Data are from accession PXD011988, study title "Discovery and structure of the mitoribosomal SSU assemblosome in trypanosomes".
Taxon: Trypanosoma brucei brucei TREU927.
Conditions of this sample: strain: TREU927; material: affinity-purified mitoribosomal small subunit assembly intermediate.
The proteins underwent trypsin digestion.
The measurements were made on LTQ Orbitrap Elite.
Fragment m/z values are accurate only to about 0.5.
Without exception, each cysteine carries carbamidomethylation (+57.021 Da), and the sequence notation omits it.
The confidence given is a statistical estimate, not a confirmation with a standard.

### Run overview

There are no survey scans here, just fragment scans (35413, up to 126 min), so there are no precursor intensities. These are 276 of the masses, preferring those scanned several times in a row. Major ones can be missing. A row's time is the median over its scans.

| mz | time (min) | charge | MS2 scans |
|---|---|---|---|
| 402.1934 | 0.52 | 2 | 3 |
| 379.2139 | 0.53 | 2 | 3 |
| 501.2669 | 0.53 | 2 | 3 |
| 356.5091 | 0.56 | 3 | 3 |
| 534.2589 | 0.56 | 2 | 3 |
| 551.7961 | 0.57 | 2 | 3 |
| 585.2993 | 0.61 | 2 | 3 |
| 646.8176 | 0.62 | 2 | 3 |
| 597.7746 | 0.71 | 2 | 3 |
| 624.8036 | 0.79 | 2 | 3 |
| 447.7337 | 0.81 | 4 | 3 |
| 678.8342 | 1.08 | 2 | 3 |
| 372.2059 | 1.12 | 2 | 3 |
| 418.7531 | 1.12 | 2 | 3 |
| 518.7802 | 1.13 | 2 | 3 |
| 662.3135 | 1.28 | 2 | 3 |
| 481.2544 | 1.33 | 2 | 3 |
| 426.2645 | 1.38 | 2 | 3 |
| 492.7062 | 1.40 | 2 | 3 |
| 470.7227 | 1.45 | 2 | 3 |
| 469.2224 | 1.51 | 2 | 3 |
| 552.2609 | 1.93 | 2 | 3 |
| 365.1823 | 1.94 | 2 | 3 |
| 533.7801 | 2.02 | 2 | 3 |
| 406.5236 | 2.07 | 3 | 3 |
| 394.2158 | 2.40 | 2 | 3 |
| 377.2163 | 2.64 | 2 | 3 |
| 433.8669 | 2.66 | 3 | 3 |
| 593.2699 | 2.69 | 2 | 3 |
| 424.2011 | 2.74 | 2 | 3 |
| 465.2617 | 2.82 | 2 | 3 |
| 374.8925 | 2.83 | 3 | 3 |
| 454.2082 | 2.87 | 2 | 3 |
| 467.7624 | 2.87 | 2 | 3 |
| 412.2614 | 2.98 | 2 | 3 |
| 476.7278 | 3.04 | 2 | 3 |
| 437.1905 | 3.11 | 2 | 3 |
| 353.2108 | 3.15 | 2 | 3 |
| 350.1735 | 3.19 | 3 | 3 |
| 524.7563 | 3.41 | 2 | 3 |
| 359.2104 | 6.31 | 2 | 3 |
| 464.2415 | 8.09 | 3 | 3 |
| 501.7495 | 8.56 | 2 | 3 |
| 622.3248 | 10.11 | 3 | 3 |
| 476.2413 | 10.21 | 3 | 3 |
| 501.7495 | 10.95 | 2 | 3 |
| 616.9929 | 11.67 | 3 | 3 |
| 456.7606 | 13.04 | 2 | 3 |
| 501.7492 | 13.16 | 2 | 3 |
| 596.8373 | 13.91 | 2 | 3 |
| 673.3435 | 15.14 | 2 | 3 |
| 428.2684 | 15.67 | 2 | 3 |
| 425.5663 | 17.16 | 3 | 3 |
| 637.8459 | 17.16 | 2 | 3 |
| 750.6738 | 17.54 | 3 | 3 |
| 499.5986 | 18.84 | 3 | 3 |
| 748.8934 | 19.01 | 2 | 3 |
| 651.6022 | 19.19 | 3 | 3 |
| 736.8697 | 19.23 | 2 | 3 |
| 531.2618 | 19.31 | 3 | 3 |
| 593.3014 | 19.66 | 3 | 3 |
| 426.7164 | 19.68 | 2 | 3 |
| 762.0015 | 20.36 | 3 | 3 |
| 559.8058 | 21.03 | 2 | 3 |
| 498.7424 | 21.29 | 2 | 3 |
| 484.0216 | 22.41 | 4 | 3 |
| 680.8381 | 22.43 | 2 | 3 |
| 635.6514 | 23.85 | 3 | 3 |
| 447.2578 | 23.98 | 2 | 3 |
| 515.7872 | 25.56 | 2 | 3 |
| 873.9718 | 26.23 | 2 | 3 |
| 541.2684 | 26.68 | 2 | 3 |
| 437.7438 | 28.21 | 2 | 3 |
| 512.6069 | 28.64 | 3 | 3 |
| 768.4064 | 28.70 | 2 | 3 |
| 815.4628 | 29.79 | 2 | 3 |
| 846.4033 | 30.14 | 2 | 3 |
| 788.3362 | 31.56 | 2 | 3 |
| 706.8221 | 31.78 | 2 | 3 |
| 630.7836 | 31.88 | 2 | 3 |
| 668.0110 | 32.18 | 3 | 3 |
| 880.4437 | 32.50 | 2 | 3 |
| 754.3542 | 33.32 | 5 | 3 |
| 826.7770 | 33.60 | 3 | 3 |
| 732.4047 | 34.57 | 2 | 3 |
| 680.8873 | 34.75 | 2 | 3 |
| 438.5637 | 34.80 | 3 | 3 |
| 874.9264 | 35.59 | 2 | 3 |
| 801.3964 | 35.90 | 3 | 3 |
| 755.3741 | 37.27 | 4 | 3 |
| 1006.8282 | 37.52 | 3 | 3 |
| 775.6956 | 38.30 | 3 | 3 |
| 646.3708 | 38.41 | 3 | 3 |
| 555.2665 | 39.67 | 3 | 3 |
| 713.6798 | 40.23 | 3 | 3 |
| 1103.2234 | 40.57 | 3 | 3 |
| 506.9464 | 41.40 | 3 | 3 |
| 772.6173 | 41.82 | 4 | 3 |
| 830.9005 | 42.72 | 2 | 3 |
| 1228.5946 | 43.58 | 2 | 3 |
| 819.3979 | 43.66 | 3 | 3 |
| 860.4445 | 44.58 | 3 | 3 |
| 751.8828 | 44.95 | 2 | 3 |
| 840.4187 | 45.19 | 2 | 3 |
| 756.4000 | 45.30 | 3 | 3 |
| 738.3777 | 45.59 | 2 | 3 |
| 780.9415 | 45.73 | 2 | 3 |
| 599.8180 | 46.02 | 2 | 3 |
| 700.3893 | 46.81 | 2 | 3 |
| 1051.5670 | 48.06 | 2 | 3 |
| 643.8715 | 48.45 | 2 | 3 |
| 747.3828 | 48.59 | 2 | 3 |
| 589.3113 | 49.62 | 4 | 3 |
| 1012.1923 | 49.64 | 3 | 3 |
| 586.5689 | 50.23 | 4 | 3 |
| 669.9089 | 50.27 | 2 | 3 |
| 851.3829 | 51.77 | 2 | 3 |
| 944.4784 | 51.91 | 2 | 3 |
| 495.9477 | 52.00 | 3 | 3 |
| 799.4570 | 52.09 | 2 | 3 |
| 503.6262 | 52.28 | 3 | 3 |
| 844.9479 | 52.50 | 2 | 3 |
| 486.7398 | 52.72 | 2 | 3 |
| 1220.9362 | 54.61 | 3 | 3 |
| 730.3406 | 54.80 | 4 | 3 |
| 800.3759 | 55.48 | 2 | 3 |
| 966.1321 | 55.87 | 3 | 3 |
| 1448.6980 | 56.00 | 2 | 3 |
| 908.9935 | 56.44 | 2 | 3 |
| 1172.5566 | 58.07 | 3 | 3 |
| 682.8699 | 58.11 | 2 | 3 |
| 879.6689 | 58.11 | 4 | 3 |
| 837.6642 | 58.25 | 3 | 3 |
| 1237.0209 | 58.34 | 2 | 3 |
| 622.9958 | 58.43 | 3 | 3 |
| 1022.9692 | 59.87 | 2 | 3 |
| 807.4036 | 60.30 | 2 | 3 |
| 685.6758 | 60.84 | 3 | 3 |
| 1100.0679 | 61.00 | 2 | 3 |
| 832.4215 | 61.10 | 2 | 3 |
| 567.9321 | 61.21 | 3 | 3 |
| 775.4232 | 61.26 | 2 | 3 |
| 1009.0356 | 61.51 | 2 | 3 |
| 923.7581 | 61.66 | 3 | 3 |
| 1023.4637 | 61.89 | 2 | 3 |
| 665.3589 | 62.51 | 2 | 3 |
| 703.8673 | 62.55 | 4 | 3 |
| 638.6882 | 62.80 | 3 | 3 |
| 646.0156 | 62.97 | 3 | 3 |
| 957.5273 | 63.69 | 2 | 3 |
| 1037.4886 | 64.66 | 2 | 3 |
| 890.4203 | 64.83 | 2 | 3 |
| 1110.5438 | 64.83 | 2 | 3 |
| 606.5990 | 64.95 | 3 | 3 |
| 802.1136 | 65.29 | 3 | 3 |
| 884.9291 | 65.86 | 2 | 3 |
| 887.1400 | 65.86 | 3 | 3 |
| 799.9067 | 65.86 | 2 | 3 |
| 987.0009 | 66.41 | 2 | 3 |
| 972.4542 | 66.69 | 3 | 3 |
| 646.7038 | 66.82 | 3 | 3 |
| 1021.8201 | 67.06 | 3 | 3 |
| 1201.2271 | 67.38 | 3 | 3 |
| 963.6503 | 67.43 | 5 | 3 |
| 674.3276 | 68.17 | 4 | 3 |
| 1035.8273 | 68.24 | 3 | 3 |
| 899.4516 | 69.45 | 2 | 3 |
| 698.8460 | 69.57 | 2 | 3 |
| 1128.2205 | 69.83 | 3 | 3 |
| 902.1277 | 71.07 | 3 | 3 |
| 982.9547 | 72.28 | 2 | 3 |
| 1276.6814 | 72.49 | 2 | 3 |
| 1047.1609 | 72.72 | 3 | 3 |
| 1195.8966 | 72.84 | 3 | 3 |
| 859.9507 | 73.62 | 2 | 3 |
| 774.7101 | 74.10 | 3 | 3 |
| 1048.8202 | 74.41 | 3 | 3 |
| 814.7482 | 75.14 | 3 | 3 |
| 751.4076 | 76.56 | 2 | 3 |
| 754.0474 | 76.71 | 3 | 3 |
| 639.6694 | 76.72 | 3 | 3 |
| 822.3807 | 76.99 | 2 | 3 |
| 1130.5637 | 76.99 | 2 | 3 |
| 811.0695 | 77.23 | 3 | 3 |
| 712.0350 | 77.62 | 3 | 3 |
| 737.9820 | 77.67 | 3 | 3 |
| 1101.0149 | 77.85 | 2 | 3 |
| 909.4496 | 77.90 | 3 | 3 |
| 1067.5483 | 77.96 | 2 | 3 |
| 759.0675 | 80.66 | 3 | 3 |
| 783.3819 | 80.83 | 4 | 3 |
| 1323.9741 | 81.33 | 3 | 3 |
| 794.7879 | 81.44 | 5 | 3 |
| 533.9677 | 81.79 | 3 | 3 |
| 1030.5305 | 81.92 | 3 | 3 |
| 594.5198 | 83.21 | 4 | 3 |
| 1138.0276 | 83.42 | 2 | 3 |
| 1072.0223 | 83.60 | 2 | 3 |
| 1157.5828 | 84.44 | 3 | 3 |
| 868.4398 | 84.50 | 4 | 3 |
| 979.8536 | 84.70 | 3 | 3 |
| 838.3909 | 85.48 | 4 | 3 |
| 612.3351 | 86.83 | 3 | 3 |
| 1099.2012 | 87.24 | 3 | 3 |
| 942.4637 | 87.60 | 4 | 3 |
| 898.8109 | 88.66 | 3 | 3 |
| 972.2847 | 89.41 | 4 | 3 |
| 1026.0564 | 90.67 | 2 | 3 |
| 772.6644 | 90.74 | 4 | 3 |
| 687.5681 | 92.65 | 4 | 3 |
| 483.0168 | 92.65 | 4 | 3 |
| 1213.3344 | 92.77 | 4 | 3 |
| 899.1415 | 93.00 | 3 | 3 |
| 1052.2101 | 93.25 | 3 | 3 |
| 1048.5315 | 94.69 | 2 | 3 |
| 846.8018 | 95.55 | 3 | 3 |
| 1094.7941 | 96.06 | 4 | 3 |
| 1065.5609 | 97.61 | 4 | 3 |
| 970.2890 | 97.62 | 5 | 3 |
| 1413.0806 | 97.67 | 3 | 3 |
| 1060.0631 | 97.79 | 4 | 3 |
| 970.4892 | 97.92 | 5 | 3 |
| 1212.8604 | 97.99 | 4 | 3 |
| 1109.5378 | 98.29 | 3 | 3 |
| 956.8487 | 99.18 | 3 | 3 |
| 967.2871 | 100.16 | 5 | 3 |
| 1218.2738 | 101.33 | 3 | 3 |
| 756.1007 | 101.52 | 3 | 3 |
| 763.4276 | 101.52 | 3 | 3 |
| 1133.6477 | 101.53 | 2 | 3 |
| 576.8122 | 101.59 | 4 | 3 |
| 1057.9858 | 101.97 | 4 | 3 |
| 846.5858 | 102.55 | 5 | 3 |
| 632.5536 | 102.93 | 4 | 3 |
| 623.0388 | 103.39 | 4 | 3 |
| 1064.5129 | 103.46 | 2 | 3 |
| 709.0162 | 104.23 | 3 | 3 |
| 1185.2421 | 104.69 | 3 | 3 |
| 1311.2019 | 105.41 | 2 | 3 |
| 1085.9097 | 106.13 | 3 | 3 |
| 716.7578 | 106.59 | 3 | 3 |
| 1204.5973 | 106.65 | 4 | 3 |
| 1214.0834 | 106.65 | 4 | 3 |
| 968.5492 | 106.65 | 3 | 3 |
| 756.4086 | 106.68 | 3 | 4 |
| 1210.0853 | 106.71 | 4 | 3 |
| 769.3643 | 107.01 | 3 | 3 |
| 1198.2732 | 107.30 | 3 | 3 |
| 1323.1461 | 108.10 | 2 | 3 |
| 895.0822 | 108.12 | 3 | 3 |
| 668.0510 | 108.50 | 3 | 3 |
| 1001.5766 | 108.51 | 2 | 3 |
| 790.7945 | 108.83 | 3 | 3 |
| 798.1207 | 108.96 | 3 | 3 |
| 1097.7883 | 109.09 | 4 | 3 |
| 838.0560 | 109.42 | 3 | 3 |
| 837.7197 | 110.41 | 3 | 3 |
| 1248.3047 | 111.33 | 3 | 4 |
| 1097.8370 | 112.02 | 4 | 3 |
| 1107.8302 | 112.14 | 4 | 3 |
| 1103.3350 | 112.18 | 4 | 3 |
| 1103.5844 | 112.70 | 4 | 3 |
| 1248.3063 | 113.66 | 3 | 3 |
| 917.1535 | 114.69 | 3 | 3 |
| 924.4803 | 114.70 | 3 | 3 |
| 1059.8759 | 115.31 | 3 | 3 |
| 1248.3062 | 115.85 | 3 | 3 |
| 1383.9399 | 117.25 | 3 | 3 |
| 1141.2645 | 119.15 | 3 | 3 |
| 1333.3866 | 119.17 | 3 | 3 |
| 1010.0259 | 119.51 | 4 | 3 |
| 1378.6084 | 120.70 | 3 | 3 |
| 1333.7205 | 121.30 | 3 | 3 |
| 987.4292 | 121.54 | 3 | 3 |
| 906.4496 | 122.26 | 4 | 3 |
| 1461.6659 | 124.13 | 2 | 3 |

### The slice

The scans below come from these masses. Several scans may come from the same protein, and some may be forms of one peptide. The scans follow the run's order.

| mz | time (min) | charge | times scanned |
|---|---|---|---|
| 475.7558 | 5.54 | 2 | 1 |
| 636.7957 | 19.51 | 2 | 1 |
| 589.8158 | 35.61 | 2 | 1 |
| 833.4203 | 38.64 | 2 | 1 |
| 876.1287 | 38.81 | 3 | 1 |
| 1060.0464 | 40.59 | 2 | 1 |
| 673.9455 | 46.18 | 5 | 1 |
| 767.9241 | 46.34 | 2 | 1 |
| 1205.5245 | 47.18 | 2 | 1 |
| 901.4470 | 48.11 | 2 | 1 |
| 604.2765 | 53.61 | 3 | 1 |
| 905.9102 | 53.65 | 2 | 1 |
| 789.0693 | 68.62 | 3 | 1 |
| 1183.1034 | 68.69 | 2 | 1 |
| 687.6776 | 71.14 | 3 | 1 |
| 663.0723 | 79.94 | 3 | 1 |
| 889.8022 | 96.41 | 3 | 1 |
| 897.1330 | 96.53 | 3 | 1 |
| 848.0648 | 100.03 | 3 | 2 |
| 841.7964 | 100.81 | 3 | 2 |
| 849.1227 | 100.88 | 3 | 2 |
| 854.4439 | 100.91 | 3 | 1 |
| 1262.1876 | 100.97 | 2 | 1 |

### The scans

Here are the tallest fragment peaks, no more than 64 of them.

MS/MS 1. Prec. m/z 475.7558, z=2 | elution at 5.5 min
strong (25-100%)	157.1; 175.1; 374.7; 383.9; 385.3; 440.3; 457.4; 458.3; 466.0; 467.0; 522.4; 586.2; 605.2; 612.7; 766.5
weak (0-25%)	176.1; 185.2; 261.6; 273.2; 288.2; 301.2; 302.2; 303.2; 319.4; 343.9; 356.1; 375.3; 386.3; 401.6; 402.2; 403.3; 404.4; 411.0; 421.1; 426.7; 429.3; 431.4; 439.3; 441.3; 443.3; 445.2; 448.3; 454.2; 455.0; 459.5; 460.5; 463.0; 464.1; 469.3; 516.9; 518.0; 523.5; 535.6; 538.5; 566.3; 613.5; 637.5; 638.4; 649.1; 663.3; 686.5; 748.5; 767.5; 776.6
Peak identities: a2 157.1, y1 175.1, b2 185.2, y2 288.2, y5++ 319.4, y6++ 383.9, y3 385.3, y3 13C 386.3, b4 429.3, y7++ 440.3, y4 522.4, y4 13C 523.5, b5 566.3, y5 637.5, y5 13C 638.4, b6 663.3, y6 766.5, y6 13C 767.5, b7 776.6
Hits:
  ALEDHPLR	98%
From: Translation initiation factor IF-2, chloroplastic (Tb07.28B13.850, Q57WE3)

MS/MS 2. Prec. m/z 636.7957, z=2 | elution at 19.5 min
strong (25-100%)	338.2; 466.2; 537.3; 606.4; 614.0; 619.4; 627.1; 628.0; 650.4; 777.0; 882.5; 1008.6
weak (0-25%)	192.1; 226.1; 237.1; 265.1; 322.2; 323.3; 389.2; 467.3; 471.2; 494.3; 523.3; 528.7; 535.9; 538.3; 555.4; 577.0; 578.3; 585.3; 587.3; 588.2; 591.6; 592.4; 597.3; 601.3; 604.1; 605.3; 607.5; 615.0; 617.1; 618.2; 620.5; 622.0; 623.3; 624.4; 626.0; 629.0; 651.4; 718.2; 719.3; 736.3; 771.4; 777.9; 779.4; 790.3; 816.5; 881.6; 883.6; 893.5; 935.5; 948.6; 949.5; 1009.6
Peak identities: a2 237.1, b2 265.1, y2 338.2, y3 466.2, y3 13C 467.3, b4 494.3, y4 537.3, y4 13C 538.3, y9++ 555.4, b5-H2O 605.3, b5 623.3, prec-H2O++ 628.0, y5 650.4, y5 13C 651.4, b6-H2O 718.2, b6-NH3 719.3, b6 736.3, y6 779.4, b7-NH3 790.3, y7 893.5, b8 935.5, y8 1008.6, y8 13C 1009.6
Hits:
  YTDNEIAQYR	99%
From: Pseudouridine synthase RsuA/RluA-like domain-containing protein (Tb03.30P12.1220, Q57Z98)

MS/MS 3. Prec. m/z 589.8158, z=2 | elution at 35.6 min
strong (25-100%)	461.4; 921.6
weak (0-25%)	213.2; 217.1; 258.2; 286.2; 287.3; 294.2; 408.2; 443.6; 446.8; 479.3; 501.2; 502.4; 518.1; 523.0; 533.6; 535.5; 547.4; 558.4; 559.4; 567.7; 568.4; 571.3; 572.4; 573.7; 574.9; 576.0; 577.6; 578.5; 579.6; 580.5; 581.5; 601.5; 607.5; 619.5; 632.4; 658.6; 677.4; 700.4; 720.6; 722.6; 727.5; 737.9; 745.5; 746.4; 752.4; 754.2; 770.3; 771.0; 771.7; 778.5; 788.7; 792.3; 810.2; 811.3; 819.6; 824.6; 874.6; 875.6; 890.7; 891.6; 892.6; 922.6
Peak identities: b3 258.2, y3 408.2, y8++ 461.4, y4 479.3, b5 502.4, y5 578.5, y5 13C 579.6, b6 601.5, y6 677.4, b7 700.4, y8 921.6, y8 13C 922.6
Hits:
  SGIPFVVACTK	99%
From: Translation initiation factor IF-2, chloroplastic (Tb07.28B13.850, Q57WE3)

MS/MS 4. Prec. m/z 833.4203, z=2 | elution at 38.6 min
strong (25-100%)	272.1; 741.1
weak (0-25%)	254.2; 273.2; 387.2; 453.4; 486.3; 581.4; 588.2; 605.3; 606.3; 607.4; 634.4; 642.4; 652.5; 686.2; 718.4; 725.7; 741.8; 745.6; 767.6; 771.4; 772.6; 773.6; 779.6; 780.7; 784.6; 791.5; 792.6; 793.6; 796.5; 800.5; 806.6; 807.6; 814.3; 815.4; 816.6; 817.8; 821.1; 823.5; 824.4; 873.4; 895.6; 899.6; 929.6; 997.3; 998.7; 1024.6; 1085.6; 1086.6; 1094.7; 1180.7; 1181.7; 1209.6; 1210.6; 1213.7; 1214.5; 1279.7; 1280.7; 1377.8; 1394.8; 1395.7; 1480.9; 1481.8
Peak identities: y2 272.1, y3 387.2, y4 486.3, b6 581.4, y6 642.4, y13++ 741.1, y7 771.4, y8 899.6, b9 1024.6, y9 1085.6, y9 13C 1086.6, b11 1180.7, b11 13C 1181.7, y10 1213.7, y10 13C 1214.5, b12 1279.7, b12 13C 1280.7, b13 1394.8, b13 13C 1395.7, y13 1480.9, y13 13C 1481.8
Hits:
  GQPGLQWQEGVVDPR	99%
From: Translation initiation factor IF-2, chloroplastic (Tb07.28B13.850, Q57WE3)

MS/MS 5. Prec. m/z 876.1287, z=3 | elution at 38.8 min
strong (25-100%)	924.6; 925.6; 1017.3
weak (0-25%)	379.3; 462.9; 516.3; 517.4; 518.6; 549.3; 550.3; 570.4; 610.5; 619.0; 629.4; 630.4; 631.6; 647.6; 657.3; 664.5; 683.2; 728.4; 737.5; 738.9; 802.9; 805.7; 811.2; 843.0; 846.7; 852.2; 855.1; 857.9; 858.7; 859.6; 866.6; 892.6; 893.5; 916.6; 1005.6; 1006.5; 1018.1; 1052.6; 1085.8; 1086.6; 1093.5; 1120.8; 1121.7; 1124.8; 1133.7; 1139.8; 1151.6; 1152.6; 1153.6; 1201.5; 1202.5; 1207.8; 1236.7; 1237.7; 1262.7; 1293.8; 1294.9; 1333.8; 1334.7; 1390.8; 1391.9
Peak identities: y3 379.3, y8++ 462.9, y4 516.3, y10++ 570.4, y11++ 619.0, y5 629.4, y5 13C 630.4, y12++ 647.6, y13++ 683.2, y6 728.4, b16-H2O++ 843.0, b16++ 852.2, b8 892.6, b8 13C 893.5, y8 924.6, y8 13C 925.6, b9 1005.6, b9 13C 1006.5, y19++ 1017.3, y9 1052.6, y20++ 1085.8, y10-H2O 1121.7, b21++ 1124.8, b10 1133.7, y10 1139.8, y22++ 1207.8, y11 1236.7, y11 13C 1237.7, b11 1262.7, y12 1293.8, y12 13C 1294.9, b12 1333.8, b12 13C 1334.7, b13 1390.8, b13 13C 1391.9
Hits:
  VLDEHGQIIQEAGPSQPVVLHGFR	99%
From: Translation initiation factor IF-2, chloroplastic (Tb07.28B13.850, Q57WE3)

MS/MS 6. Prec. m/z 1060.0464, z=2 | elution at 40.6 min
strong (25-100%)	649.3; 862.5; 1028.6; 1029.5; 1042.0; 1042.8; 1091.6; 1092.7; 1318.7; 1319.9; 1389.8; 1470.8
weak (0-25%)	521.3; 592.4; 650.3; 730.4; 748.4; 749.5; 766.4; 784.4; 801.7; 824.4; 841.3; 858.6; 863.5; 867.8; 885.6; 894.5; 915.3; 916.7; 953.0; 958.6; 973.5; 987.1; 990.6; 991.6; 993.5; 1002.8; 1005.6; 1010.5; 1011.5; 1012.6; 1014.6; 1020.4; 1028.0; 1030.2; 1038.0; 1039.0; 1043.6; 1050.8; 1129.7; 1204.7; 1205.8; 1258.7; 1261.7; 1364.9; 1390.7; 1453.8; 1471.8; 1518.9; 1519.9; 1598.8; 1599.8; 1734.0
Peak identities: y4 521.3, y5 592.4, y6 649.3, y6 13C 650.3, b7 730.4, y7 748.4, y7 13C 749.5, b8-NH3 784.4, b9-NH3 841.3, b9 or y17-H2O++ 858.6, y8 862.5, y8 13C 863.5, y9-NH3 973.5, y9 990.6, b11-H2O 1010.5, b11-NH3 1011.5, b11-NH3 13C 1012.6, b11 1028.6, b11 13C 1029.5, y10 1091.6, y10 13C 1092.7, b12 1129.7, y11 1204.7, y11 13C 1205.8, y12 1261.7, y13 1318.7, y13 13C 1319.9, y14 1389.8, y14 13C 1390.7, b15-NH3 1453.8, b15 1470.8, b15 13C 1471.8, y15 1518.9, y15 13C 1519.9, b17 1598.8, y17 1734.0
Hits:
  TNVASQEAGGITQNVGAFQVK	99%
From: Translation initiation factor IF-2, chloroplastic (Tb07.28B13.850, Q57WE3)

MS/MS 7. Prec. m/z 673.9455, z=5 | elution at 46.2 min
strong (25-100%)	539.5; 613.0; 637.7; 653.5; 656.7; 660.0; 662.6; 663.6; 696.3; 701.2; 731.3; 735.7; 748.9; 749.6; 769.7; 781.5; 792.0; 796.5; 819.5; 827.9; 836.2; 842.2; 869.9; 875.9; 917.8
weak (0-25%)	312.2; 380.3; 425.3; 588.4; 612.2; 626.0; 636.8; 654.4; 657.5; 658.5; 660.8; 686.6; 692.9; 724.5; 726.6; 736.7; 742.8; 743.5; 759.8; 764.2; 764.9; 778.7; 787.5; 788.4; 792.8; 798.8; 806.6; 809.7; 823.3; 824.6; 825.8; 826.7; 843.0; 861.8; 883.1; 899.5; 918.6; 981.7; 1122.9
Peak identities: y2 312.2, y3 425.3, y4 539.5, b10++ 613.0, y5 653.5, y5 13C 654.4, b6 663.6, b11++ 686.6, y6 724.5, b19+++ 748.9, b20+++ 781.5, b13++ 787.5, b14++ 823.3, y15++ 861.8, b19++ or y10 1122.9
Hits:
  ALEDHPLREYFTTATNLRDPLSTANNLHR	99%
From: Translation initiation factor IF-2, chloroplastic (Tb07.28B13.850, Q57WE3)

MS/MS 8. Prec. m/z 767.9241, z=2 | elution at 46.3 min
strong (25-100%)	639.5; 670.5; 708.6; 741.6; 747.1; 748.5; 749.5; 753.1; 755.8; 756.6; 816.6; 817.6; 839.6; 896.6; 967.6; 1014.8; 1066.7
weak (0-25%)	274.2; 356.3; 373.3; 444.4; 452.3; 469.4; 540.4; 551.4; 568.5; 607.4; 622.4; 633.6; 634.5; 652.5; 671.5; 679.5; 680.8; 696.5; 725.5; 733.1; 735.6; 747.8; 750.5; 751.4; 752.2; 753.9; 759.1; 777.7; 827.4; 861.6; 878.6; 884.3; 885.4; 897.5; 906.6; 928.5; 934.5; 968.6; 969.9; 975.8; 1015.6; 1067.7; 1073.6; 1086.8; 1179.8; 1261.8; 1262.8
Peak identities: y2 274.2, b4 356.3, y3 373.3, y4 444.4, b5-NH3 452.3, b5 469.4, a6 540.4, b6-NH3 551.4, b6 568.5, y5 607.4, b7-NH3 622.4, b7 639.5, b8-NH3 679.5, b8 696.5, y6 708.6, prec-H2O++ 759.1, y7 839.6, y8-H2O 878.6, y8 896.6, y8 13C 897.5, b10 928.5, y9 967.6, y9 13C 968.6, y10 1066.7, y10 13C 1067.7, b11-H2O 1073.6, y11 1179.8, b13 1261.8, b13 13C 1262.8
Hits:
  AGQVLVAGMTYAVVR	99%
From: Translation initiation factor IF-2, chloroplastic (Tb07.28B13.850, Q57WE3)

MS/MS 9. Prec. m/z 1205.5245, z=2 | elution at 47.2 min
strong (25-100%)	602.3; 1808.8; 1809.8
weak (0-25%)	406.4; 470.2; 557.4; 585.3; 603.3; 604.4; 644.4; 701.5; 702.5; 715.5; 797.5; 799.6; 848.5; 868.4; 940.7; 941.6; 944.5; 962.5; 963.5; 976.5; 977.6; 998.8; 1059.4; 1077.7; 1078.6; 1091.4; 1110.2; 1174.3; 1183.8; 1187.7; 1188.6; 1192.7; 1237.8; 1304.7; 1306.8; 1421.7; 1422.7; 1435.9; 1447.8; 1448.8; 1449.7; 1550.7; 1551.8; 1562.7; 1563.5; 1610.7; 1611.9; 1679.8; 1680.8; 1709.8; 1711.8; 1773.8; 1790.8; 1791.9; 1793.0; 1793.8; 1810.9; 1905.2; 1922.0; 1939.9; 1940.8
Peak identities: y3 406.4, y5-NH3 585.3, y5 602.3, y5 13C 603.3, y6 701.5, y6 13C 702.5, y7 848.5, y8 976.5, y9 1077.7, y9 13C 1078.6, y10 1192.7, y12 1306.8, y13 1421.7, y13 13C 1422.7, y14 1550.7, b14 1562.7, b14 13C 1563.5, y15 1679.8, y15 13C 1680.8, b15 1709.8, b16-H2O 1790.8, b16-H2O 13C 1791.9, b16 1808.8, b16 13C 1809.8, y17 1922.0
Hits:
  DCNVELEEDGGDTQFVPVCAR	90%
From: Translation initiation factor IF-2, chloroplastic (Tb07.28B13.850, Q57WE3)

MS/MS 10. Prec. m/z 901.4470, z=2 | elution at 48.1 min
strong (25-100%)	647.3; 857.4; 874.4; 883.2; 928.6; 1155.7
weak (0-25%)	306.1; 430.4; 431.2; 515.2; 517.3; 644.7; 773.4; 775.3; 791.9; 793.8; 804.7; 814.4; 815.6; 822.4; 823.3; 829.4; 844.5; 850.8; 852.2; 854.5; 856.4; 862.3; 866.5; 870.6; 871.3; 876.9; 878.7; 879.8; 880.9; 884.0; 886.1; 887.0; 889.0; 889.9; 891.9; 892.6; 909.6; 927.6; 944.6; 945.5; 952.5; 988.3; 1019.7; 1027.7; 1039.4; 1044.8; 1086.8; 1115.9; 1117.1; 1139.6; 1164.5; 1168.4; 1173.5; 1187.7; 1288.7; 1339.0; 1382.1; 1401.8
Peak identities: y2 306.1, y5 647.3, b7 775.3, b8-H2O 856.4, y7 857.4, b8 874.4, prec-H2O++ 892.6, b9-H2O 927.6, y8 928.6, b9 945.5, y9 1027.7, b11 1155.7, y10 1187.7, y11 1288.7, y12 1401.8
Hits:
  TAEVLTCVAPLPEDMR	99%
From: Pseudouridine synthase RsuA/RluA-like domain-containing protein (Tb03.30P12.1220, Q57Z98)

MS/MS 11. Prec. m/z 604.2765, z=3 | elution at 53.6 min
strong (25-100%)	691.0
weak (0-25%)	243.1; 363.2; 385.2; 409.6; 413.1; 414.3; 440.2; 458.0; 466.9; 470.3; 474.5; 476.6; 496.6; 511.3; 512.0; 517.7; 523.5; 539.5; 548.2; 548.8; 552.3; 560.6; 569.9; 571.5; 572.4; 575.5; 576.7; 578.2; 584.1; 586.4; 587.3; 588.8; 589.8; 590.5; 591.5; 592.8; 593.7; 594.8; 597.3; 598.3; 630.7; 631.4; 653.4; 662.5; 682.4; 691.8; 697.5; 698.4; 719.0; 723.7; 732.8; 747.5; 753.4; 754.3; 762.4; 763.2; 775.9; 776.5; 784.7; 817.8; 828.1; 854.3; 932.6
Peak identities: b2-H2O 243.1, b4-H2O 413.1, b4-H2O 13C 414.3, y7++ 466.9, b5-H2O 470.3, y8++ 548.2, y10++ 662.5, y11++ 691.0, y12++ 747.5, y13++ 775.9
Hits:
  EMGLGEVYDWHEFAK	99%
From: Translation initiation factor IF-2, chloroplastic (Tb07.28B13.850, Q57WE3)

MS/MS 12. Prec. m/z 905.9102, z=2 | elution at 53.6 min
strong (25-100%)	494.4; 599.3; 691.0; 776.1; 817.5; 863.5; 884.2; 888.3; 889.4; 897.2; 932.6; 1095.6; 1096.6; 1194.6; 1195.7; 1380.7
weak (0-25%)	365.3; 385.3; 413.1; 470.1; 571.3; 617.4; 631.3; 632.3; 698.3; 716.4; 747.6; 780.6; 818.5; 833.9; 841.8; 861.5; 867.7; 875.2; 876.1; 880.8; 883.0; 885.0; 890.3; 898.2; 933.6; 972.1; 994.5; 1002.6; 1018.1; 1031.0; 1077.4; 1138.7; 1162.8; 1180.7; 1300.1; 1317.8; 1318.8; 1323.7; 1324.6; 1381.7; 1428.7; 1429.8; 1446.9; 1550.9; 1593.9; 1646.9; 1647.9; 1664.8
Same neutral mass as scan 11, at another charge and at about the same time. Recurring here: that scan's y11++, y12++ and y13++.
Peak identities: y3 365.3, b4-H2O 413.1, y4 494.4, b6-H2O 599.3, b6 617.4, y5 631.3, y5 13C 632.3, y11++ 691.0, b7-H2O 698.3, b7 716.4, y12++ 747.6, y13++ 776.1, y6 817.5, y6 13C 818.5, y14++ 841.8, b8-H2O 861.5, prec-H2O++ 897.2, y7 932.6, y7 13C 933.6, b9 994.5, y8 1095.6, y8 13C 1096.6, b10 1180.7, y9 1194.6, y9 13C 1195.7, b11 1317.8, b11 13C 1318.8, y10 1323.7, y10 13C 1324.6, y11 1380.7, y11 13C 1381.7, b12-H2O 1428.7, b12-H2O 13C 1429.8, y13 1550.9, b13 1593.9, b14 1664.8
Hits:
  EMGLGEVYDWHEFAK	99%
From: Translation initiation factor IF-2, chloroplastic (Tb07.28B13.850, Q57WE3)

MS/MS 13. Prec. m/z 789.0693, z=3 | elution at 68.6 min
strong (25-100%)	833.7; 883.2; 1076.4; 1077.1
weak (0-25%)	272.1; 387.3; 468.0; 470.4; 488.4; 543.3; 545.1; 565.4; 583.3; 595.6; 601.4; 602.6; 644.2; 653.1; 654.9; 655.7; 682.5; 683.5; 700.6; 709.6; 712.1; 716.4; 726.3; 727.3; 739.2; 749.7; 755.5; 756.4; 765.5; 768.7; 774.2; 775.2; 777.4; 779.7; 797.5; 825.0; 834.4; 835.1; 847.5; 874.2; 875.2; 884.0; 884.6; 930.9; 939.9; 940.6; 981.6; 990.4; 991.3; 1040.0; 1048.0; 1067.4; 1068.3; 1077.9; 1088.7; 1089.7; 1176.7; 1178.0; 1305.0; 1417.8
Peak identities: b4 387.3, b5 488.4, y10++ 545.1, b6-H2O or y16-H2O+++ 583.3, y11++ 595.6, b6 601.4, b6 13C 602.6, y12-H2O++ 644.2, y12++ 653.1, b7-H2O 682.5, b7-H2O 13C 683.5, b7 700.6, y14-H2O++ 774.2, y15++ 833.7, y16-H2O++ 874.2, y16++ 883.2, y17++ 939.9, y18++ 990.4, y20-H2O++ 1067.4, y20++ 1076.4, y10 1088.7, y10 13C 1089.7, y13 1417.8
Hits:
  TLGDTLVTFIDTPGHAAFTTMR	99%
From: Translation initiation factor IF-2, chloroplastic (Tb07.28B13.850, Q57WE3)

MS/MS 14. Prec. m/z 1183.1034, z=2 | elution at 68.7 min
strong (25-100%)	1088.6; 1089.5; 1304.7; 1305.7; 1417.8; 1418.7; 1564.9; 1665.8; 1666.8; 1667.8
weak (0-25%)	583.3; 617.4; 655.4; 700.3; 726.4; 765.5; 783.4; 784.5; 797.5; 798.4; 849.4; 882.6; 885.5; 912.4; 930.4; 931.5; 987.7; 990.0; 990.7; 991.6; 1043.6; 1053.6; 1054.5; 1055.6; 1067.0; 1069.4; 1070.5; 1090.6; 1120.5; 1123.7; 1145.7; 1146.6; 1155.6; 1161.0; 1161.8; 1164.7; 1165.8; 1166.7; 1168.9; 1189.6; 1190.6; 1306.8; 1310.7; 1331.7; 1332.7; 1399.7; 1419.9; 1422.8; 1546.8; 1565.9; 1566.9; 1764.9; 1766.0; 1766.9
Same neutral mass as scan 13, in a different charge state and at about the same time. The peaks in common include that scan's y10, y13 and y18++.
Peak identities: b6-H2O 583.3, y5 655.4, y6 726.4, y7 797.5, y18++ 990.0, y9 991.6, b10-H2O 1043.6, y10 1088.6, y10 13C 1089.5, y11 1189.6, y11 13C 1190.6, y12 1304.7, y12 13C 1305.7, y13-H2O 1399.7, y13 1417.8, y13 13C 1418.7, y14-H2O 1546.8, y14 1564.9, y14 13C 1565.9, y15 1665.8, y15 13C 1666.8, y16 1764.9, y16 13C 1766.0
Hits:
  TLGDTLVTFIDTPGHAAFTTMR	90%
From: Translation initiation factor IF-2, chloroplastic (Tb07.28B13.850, Q57WE3)

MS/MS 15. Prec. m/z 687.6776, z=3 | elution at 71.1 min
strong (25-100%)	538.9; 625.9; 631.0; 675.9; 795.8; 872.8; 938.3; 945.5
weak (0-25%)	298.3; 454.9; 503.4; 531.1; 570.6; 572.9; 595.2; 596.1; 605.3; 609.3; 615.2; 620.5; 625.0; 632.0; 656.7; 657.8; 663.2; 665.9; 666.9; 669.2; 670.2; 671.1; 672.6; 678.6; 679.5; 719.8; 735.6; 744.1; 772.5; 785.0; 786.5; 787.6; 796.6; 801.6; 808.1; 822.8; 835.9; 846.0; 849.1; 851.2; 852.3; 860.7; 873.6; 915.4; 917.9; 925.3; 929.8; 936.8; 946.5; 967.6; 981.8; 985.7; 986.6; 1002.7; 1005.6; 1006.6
Peak identities: y6++ 454.9, y7++ 503.4, y8++ 538.9, y9++ 595.2, y15+++ 625.9, y10++ 631.0, b6-H2O 670.2, b6-H2O 13C 671.1, y12++ 744.1, b7 801.6, y13++ 808.1, b15++ 851.2, y14++ 872.8, y15++ 938.3, b9 985.7, b9 13C 986.6, y7 1005.6
Hits:
  SVMEQLLALAPHCSYWR	80%
From: Pseudouridine synthase RsuA/RluA-like domain-containing protein (Tb03.30P12.1220, Q57Z98), if the peptide is right

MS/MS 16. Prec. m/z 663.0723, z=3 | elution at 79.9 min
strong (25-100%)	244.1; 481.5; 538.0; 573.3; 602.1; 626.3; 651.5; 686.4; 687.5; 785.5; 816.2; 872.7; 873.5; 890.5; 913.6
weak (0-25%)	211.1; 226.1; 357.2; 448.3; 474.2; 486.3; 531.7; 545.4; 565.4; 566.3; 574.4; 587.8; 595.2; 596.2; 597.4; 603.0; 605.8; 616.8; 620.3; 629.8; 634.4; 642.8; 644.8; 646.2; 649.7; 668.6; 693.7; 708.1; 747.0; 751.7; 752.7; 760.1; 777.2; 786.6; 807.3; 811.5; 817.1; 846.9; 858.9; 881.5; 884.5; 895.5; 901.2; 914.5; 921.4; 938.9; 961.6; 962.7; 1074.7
Peak identities: y2 244.1, y3 357.2, b9++ 481.5, y4 486.3, b10++ 538.0, y5 573.3, y5 13C 574.4, b11++ 602.1, y11++ 605.8, b12++ 651.5, y6 686.4, y6 13C 687.5, b13++ 708.1, b14++ or y14-H2O++ 751.7, y7 785.5, y7 13C 786.6, b15++ 816.2, b16++ 872.7, y8 913.6, y8 13C 914.5, b17++ 921.4, b9 961.6, b9 13C 962.7, b10 1074.7
Hits:
  LQLLHTAALLQVLSELPK	99%
From: Pseudouridine synthase RsuA/RluA-like domain-containing protein (Tb03.30P12.1220, Q57Z98)

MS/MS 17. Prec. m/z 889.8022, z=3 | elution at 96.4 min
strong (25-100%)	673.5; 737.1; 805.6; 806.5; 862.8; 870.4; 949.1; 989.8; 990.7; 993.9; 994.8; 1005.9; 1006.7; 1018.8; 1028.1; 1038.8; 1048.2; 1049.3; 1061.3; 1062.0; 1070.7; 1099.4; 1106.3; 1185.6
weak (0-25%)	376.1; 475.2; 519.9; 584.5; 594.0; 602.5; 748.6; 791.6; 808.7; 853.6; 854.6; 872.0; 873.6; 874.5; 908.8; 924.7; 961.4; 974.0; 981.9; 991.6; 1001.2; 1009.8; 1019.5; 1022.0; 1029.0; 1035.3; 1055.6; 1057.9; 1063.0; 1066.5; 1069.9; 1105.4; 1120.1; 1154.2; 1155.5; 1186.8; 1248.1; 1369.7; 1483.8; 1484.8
Peak identities: y6 602.5, y7 673.5, b9 853.6, b10 924.7, b11 1055.6, b25++ 1155.5, y13 1185.6, b14 1369.7
Hits:
  LNPAAALAMAMNAELPSLGSAAATALAR	90%
From: Pseudouridine synthase RsuA/RluA-like domain-containing protein (Tb03.30P12.1220, Q57Z98)

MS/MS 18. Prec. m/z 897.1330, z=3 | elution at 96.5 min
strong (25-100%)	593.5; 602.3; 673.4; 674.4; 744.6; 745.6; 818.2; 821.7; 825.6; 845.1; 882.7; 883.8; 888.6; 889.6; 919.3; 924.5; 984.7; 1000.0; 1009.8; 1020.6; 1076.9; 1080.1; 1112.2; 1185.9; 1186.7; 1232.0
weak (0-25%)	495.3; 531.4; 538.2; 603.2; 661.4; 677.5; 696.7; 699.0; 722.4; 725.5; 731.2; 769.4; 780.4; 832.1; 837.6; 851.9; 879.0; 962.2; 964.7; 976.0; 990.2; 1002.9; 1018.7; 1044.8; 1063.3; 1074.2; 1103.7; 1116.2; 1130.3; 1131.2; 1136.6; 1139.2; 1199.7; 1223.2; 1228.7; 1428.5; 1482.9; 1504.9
Against scan 17, this peptide measures about 21.99 Da heavier. Recurring here: that scan's b10, y6, y7 and y13.
Peak identities: y5 531.4, b6 538.2, y13++ 593.5, y6 602.3, y7 673.4, b14++ 696.7, b8 722.4, y15++ 725.5, y8 744.6, y17++ 818.2, b17++ 845.1, y18++ 883.8, y10 888.6, y10 13C 889.6, y19++ 919.3, b10 924.5, b20-H2O++ 964.7, y20++ 984.7, b21-H2O++ 1000.0, b22++ 1044.8, y22++ 1076.9, b23++ 1080.1, y23++ 1112.2, y13 1185.9, y26++ 1232.0, b15 1504.9
Hits:
  LNPAAALAMAMNAELPSLGSAAATALAR and a sodium ion in place of a proton (+21.982 Da), position not fixed by the fragments	90%
From: Pseudouridine synthase RsuA/RluA-like domain-containing protein (Tb03.30P12.1220, Q57Z98)

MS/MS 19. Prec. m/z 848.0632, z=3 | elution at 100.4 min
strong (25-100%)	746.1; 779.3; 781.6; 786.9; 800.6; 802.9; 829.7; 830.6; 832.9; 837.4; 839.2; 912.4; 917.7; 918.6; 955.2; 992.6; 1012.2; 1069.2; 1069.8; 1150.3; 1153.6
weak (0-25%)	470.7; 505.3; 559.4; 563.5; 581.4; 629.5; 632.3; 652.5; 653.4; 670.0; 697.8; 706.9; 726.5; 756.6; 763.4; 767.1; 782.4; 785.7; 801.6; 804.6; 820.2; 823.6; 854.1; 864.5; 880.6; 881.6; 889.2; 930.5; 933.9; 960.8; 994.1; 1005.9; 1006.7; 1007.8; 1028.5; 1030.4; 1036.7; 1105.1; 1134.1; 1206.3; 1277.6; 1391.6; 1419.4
Peak identities: -
Hits: unidentified

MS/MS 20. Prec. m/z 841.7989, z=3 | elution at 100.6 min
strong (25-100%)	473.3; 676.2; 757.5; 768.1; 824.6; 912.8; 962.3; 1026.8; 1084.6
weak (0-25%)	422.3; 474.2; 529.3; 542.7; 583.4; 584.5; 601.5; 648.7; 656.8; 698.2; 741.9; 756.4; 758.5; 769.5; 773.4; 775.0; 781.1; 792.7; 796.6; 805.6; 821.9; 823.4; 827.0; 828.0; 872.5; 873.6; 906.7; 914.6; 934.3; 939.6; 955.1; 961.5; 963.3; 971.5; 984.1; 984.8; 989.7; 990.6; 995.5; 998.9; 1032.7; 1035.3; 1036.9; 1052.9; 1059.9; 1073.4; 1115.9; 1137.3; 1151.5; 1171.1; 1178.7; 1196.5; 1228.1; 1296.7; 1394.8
Peak identities: y4 473.3, y4 13C 474.2, b6 529.3, y5-H2O 583.4, y5-H2O 13C 584.5, y5 601.5, b13++ 648.7, b14++ 698.2, y7 757.5, b16-H2O++ 768.1, y16++ or b17++ 827.0, y8 872.5, b19++ 912.8, b20++ 962.3, y9 971.5, b10 984.8, y21++ 1084.6, b14 1394.8
Hits:
  EVGATANDLIVLVVSAVDGVQPQTK	90%
From: Translation initiation factor IF-2, chloroplastic (Tb07.28B13.850, Q57WE3)

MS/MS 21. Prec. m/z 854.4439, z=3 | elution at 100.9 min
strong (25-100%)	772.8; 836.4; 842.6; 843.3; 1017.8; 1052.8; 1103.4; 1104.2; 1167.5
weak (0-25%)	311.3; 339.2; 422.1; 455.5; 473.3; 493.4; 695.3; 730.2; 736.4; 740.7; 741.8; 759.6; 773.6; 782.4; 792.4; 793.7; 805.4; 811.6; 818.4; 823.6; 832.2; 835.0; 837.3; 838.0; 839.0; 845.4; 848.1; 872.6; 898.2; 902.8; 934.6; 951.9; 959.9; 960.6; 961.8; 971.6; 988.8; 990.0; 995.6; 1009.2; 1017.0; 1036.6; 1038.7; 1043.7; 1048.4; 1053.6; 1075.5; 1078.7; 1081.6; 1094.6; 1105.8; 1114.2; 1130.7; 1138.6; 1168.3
Peak identities: b4-H2O 339.2, y4 473.3, y18++ 959.9, y19++ 1017.0, y20-H2O++ 1043.7, y20++ 1052.8, y21++ 1103.4, y22++ 1138.6, y11 1167.5, y11 13C 1168.3
Hits:
  EVGATANDLIVLVVSAVDGVQPQTK with a calcium ion in place of two protons (+37.947 Da) (unlocalised)	40%
From: Translation initiation factor IF-2, chloroplastic (Tb07.28B13.850, Q57WE3), if the peptide is right

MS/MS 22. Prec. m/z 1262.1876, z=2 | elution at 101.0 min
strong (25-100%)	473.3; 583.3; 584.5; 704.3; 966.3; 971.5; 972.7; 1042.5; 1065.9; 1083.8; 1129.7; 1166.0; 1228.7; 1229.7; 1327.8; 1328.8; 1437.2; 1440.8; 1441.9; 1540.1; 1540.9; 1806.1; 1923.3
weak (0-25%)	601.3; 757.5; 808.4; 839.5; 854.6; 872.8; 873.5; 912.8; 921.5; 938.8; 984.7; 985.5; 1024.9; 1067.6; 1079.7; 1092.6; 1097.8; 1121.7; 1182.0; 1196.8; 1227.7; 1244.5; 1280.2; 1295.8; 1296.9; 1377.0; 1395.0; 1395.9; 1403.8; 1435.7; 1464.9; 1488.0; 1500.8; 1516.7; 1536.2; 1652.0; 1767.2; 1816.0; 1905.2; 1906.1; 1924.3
The same neutral mass as scan 20, at another charge and at about the same time. Recurring here: scan 20's b10, b14, y4, y5, y7, y8 and y9.
Peak identities: y4 473.3, y5-H2O 583.3, y5 601.3, y7 757.5, b9-NH3 or y8-H2O 854.6, y8 872.8, y9 971.5, y9 13C 972.7, b10 984.7, y10 1042.5, b11 1083.8, y11 1129.7, b12 1196.8, y12 1228.7, y12 13C 1229.7, b13 1295.8, b13 13C 1296.9, y13 1327.8, y13 13C 1328.8, b14 1395.0, y14 1440.8, b15-NH3 1464.9, y15 1540.1, b17 1652.0, b18 1767.2, b19-H2O 1806.1, b20-H2O 1905.2, b20 1923.3, b20 13C 1924.3
Hits:
  EVGATANDLIVLVVSAVDGVQPQTK	90%
From: Translation initiation factor IF-2, chloroplastic (Tb07.28B13.850, Q57WE3)

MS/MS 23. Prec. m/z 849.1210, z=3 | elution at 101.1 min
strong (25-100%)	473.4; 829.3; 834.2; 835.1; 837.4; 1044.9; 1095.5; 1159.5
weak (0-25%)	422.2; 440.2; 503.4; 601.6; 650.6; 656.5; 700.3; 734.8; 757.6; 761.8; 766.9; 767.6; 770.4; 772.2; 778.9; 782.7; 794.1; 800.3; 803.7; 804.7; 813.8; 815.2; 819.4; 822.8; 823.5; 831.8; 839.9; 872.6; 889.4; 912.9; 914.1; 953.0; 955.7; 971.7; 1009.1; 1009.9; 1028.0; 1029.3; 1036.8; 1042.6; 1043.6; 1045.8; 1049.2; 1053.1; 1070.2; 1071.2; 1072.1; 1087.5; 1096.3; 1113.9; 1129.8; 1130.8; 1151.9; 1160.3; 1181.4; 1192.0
Compared with scan 20, this peptide measures about 21.97 Da heavier. Shared peaks include scan 20's y4, y7, y8 and y9. Shifted by that mass, divided by the ion's charge: scan 20's y21++ to 1095.5.
Peak identities: b5-H2O 440.2, y4 473.4, b13-H2O++ 650.6, y7 757.6, b17++ 837.4, y8 872.6, y9 971.7, y19++ 1009.1, y10 1042.6, y10 13C 1043.6, y20++ 1044.9, y21++ 1095.5, y11 1129.8, y22++ 1130.8, y23++ 1159.5
Hits:
  EVGATANDLIVLVVSAVDGVQPQTK + a sodium ion in place of a proton (+21.982 Da) (site open)	90%
From: Translation initiation factor IF-2, chloroplastic (Tb07.28B13.850, Q57WE3)

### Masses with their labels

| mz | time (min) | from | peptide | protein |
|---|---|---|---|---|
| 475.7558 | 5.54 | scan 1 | ALEDHPLR | Tb07.28B13.850 |
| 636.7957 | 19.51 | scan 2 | YTDNEIAQYR | Pseudouridine synthase RsuA/RluA-like domain-containing protein (Q57Z98) |
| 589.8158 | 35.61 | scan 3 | SGIPFVVACTK | Tb07.28B13.850 |
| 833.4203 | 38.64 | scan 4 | GQPGLQWQEGVVDPR | Tb07.28B13.850 |
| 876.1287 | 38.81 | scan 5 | VLDEHGQIIQEAGPSQPVVLHGFR | Tb07.28B13.850 |
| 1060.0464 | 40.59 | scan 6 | TNVASQEAGGITQNVGAFQVK | Tb07.28B13.850 |
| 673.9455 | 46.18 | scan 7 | ALEDHPLREYFTTATNLRDPLSTANNLHR | Tb07.28B13.850 |
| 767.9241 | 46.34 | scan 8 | AGQVLVAGMTYAVVR | Tb07.28B13.850 |
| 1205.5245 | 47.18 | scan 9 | DCNVELEEDGGDTQFVPVCAR | Tb07.28B13.850 |
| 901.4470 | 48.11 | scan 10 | TAEVLTCVAPLPEDMR | Pseudouridine synthase RsuA/RluA-like domain-containing protein (Q57Z98) |
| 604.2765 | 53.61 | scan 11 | EMGLGEVYDWHEFAK | Tb07.28B13.850 |
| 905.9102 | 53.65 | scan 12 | EMGLGEVYDWHEFAK | Tb07.28B13.850 |
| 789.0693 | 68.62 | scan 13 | TLGDTLVTFIDTPGHAAFTTMR | Tb07.28B13.850 |
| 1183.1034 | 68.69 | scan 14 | TLGDTLVTFIDTPGHAAFTTMR | Tb07.28B13.850 |
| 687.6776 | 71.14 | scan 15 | SVMEQLLALAPHCSYWR (uncertain) | Pseudouridine synthase RsuA/RluA-like domain-containing protein (Q57Z98), if the peptide is right |
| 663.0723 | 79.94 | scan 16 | LQLLHTAALLQVLSELPK | Pseudouridine synthase RsuA/RluA-like domain-containing protein (Q57Z98) |
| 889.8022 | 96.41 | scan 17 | LNPAAALAMAMNAELPSLGSAAATALAR | Pseudouridine synthase RsuA/RluA-like domain-containing protein (Q57Z98) |
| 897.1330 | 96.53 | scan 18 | LNPAAALAMAMNAELPSLGSAAATALAR + a sodium ion in place of a proton (+21.982 Da) (site open) | Pseudouridine synthase RsuA/RluA-like domain-containing protein (Q57Z98) |
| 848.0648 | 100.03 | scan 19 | unknown | - |
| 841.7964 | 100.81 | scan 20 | EVGATANDLIVLVVSAVDGVQPQTK | Tb07.28B13.850 |
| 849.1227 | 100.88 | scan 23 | EVGATANDLIVLVVSAVDGVQPQTK with a sodium ion in place of a proton (+21.982 Da); the site is not settled | Tb07.28B13.850 |
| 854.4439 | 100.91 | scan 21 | EVGATANDLIVLVVSAVDGVQPQTK with a calcium ion in place of two protons (+37.947 Da); the site is not settled (only a guess) | Tb07.28B13.850, if the peptide is right |
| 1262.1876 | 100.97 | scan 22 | EVGATANDLIVLVVSAVDGVQPQTK | Tb07.28B13.850 |

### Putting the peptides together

- Scans 1, 3, 4, 5, 6, 7, 8, 9, 11, 12, 13, 14, 20, 22 and 23: 11 peptides of Translation initiation factor IF-2, chloroplastic (Tb07.28B13.850, Q57WE3). These scans cover residues 46-60, 89-103, 153-181, 226-293, 302-312, 328-348, 404-418 and 420-443 of its 787 residues. Scan 21 may belong here too.
- Scans 2, 10, 16, 17 and 18: 4 peptides of Pseudouridine synthase RsuA/RluA-like domain-containing protein (Tb03.30P12.1220, Q57Z98). These scans cover residues 129-146, 235-244, 253-280 and 804-819 of its 828 residues. Scan 15 may belong here too.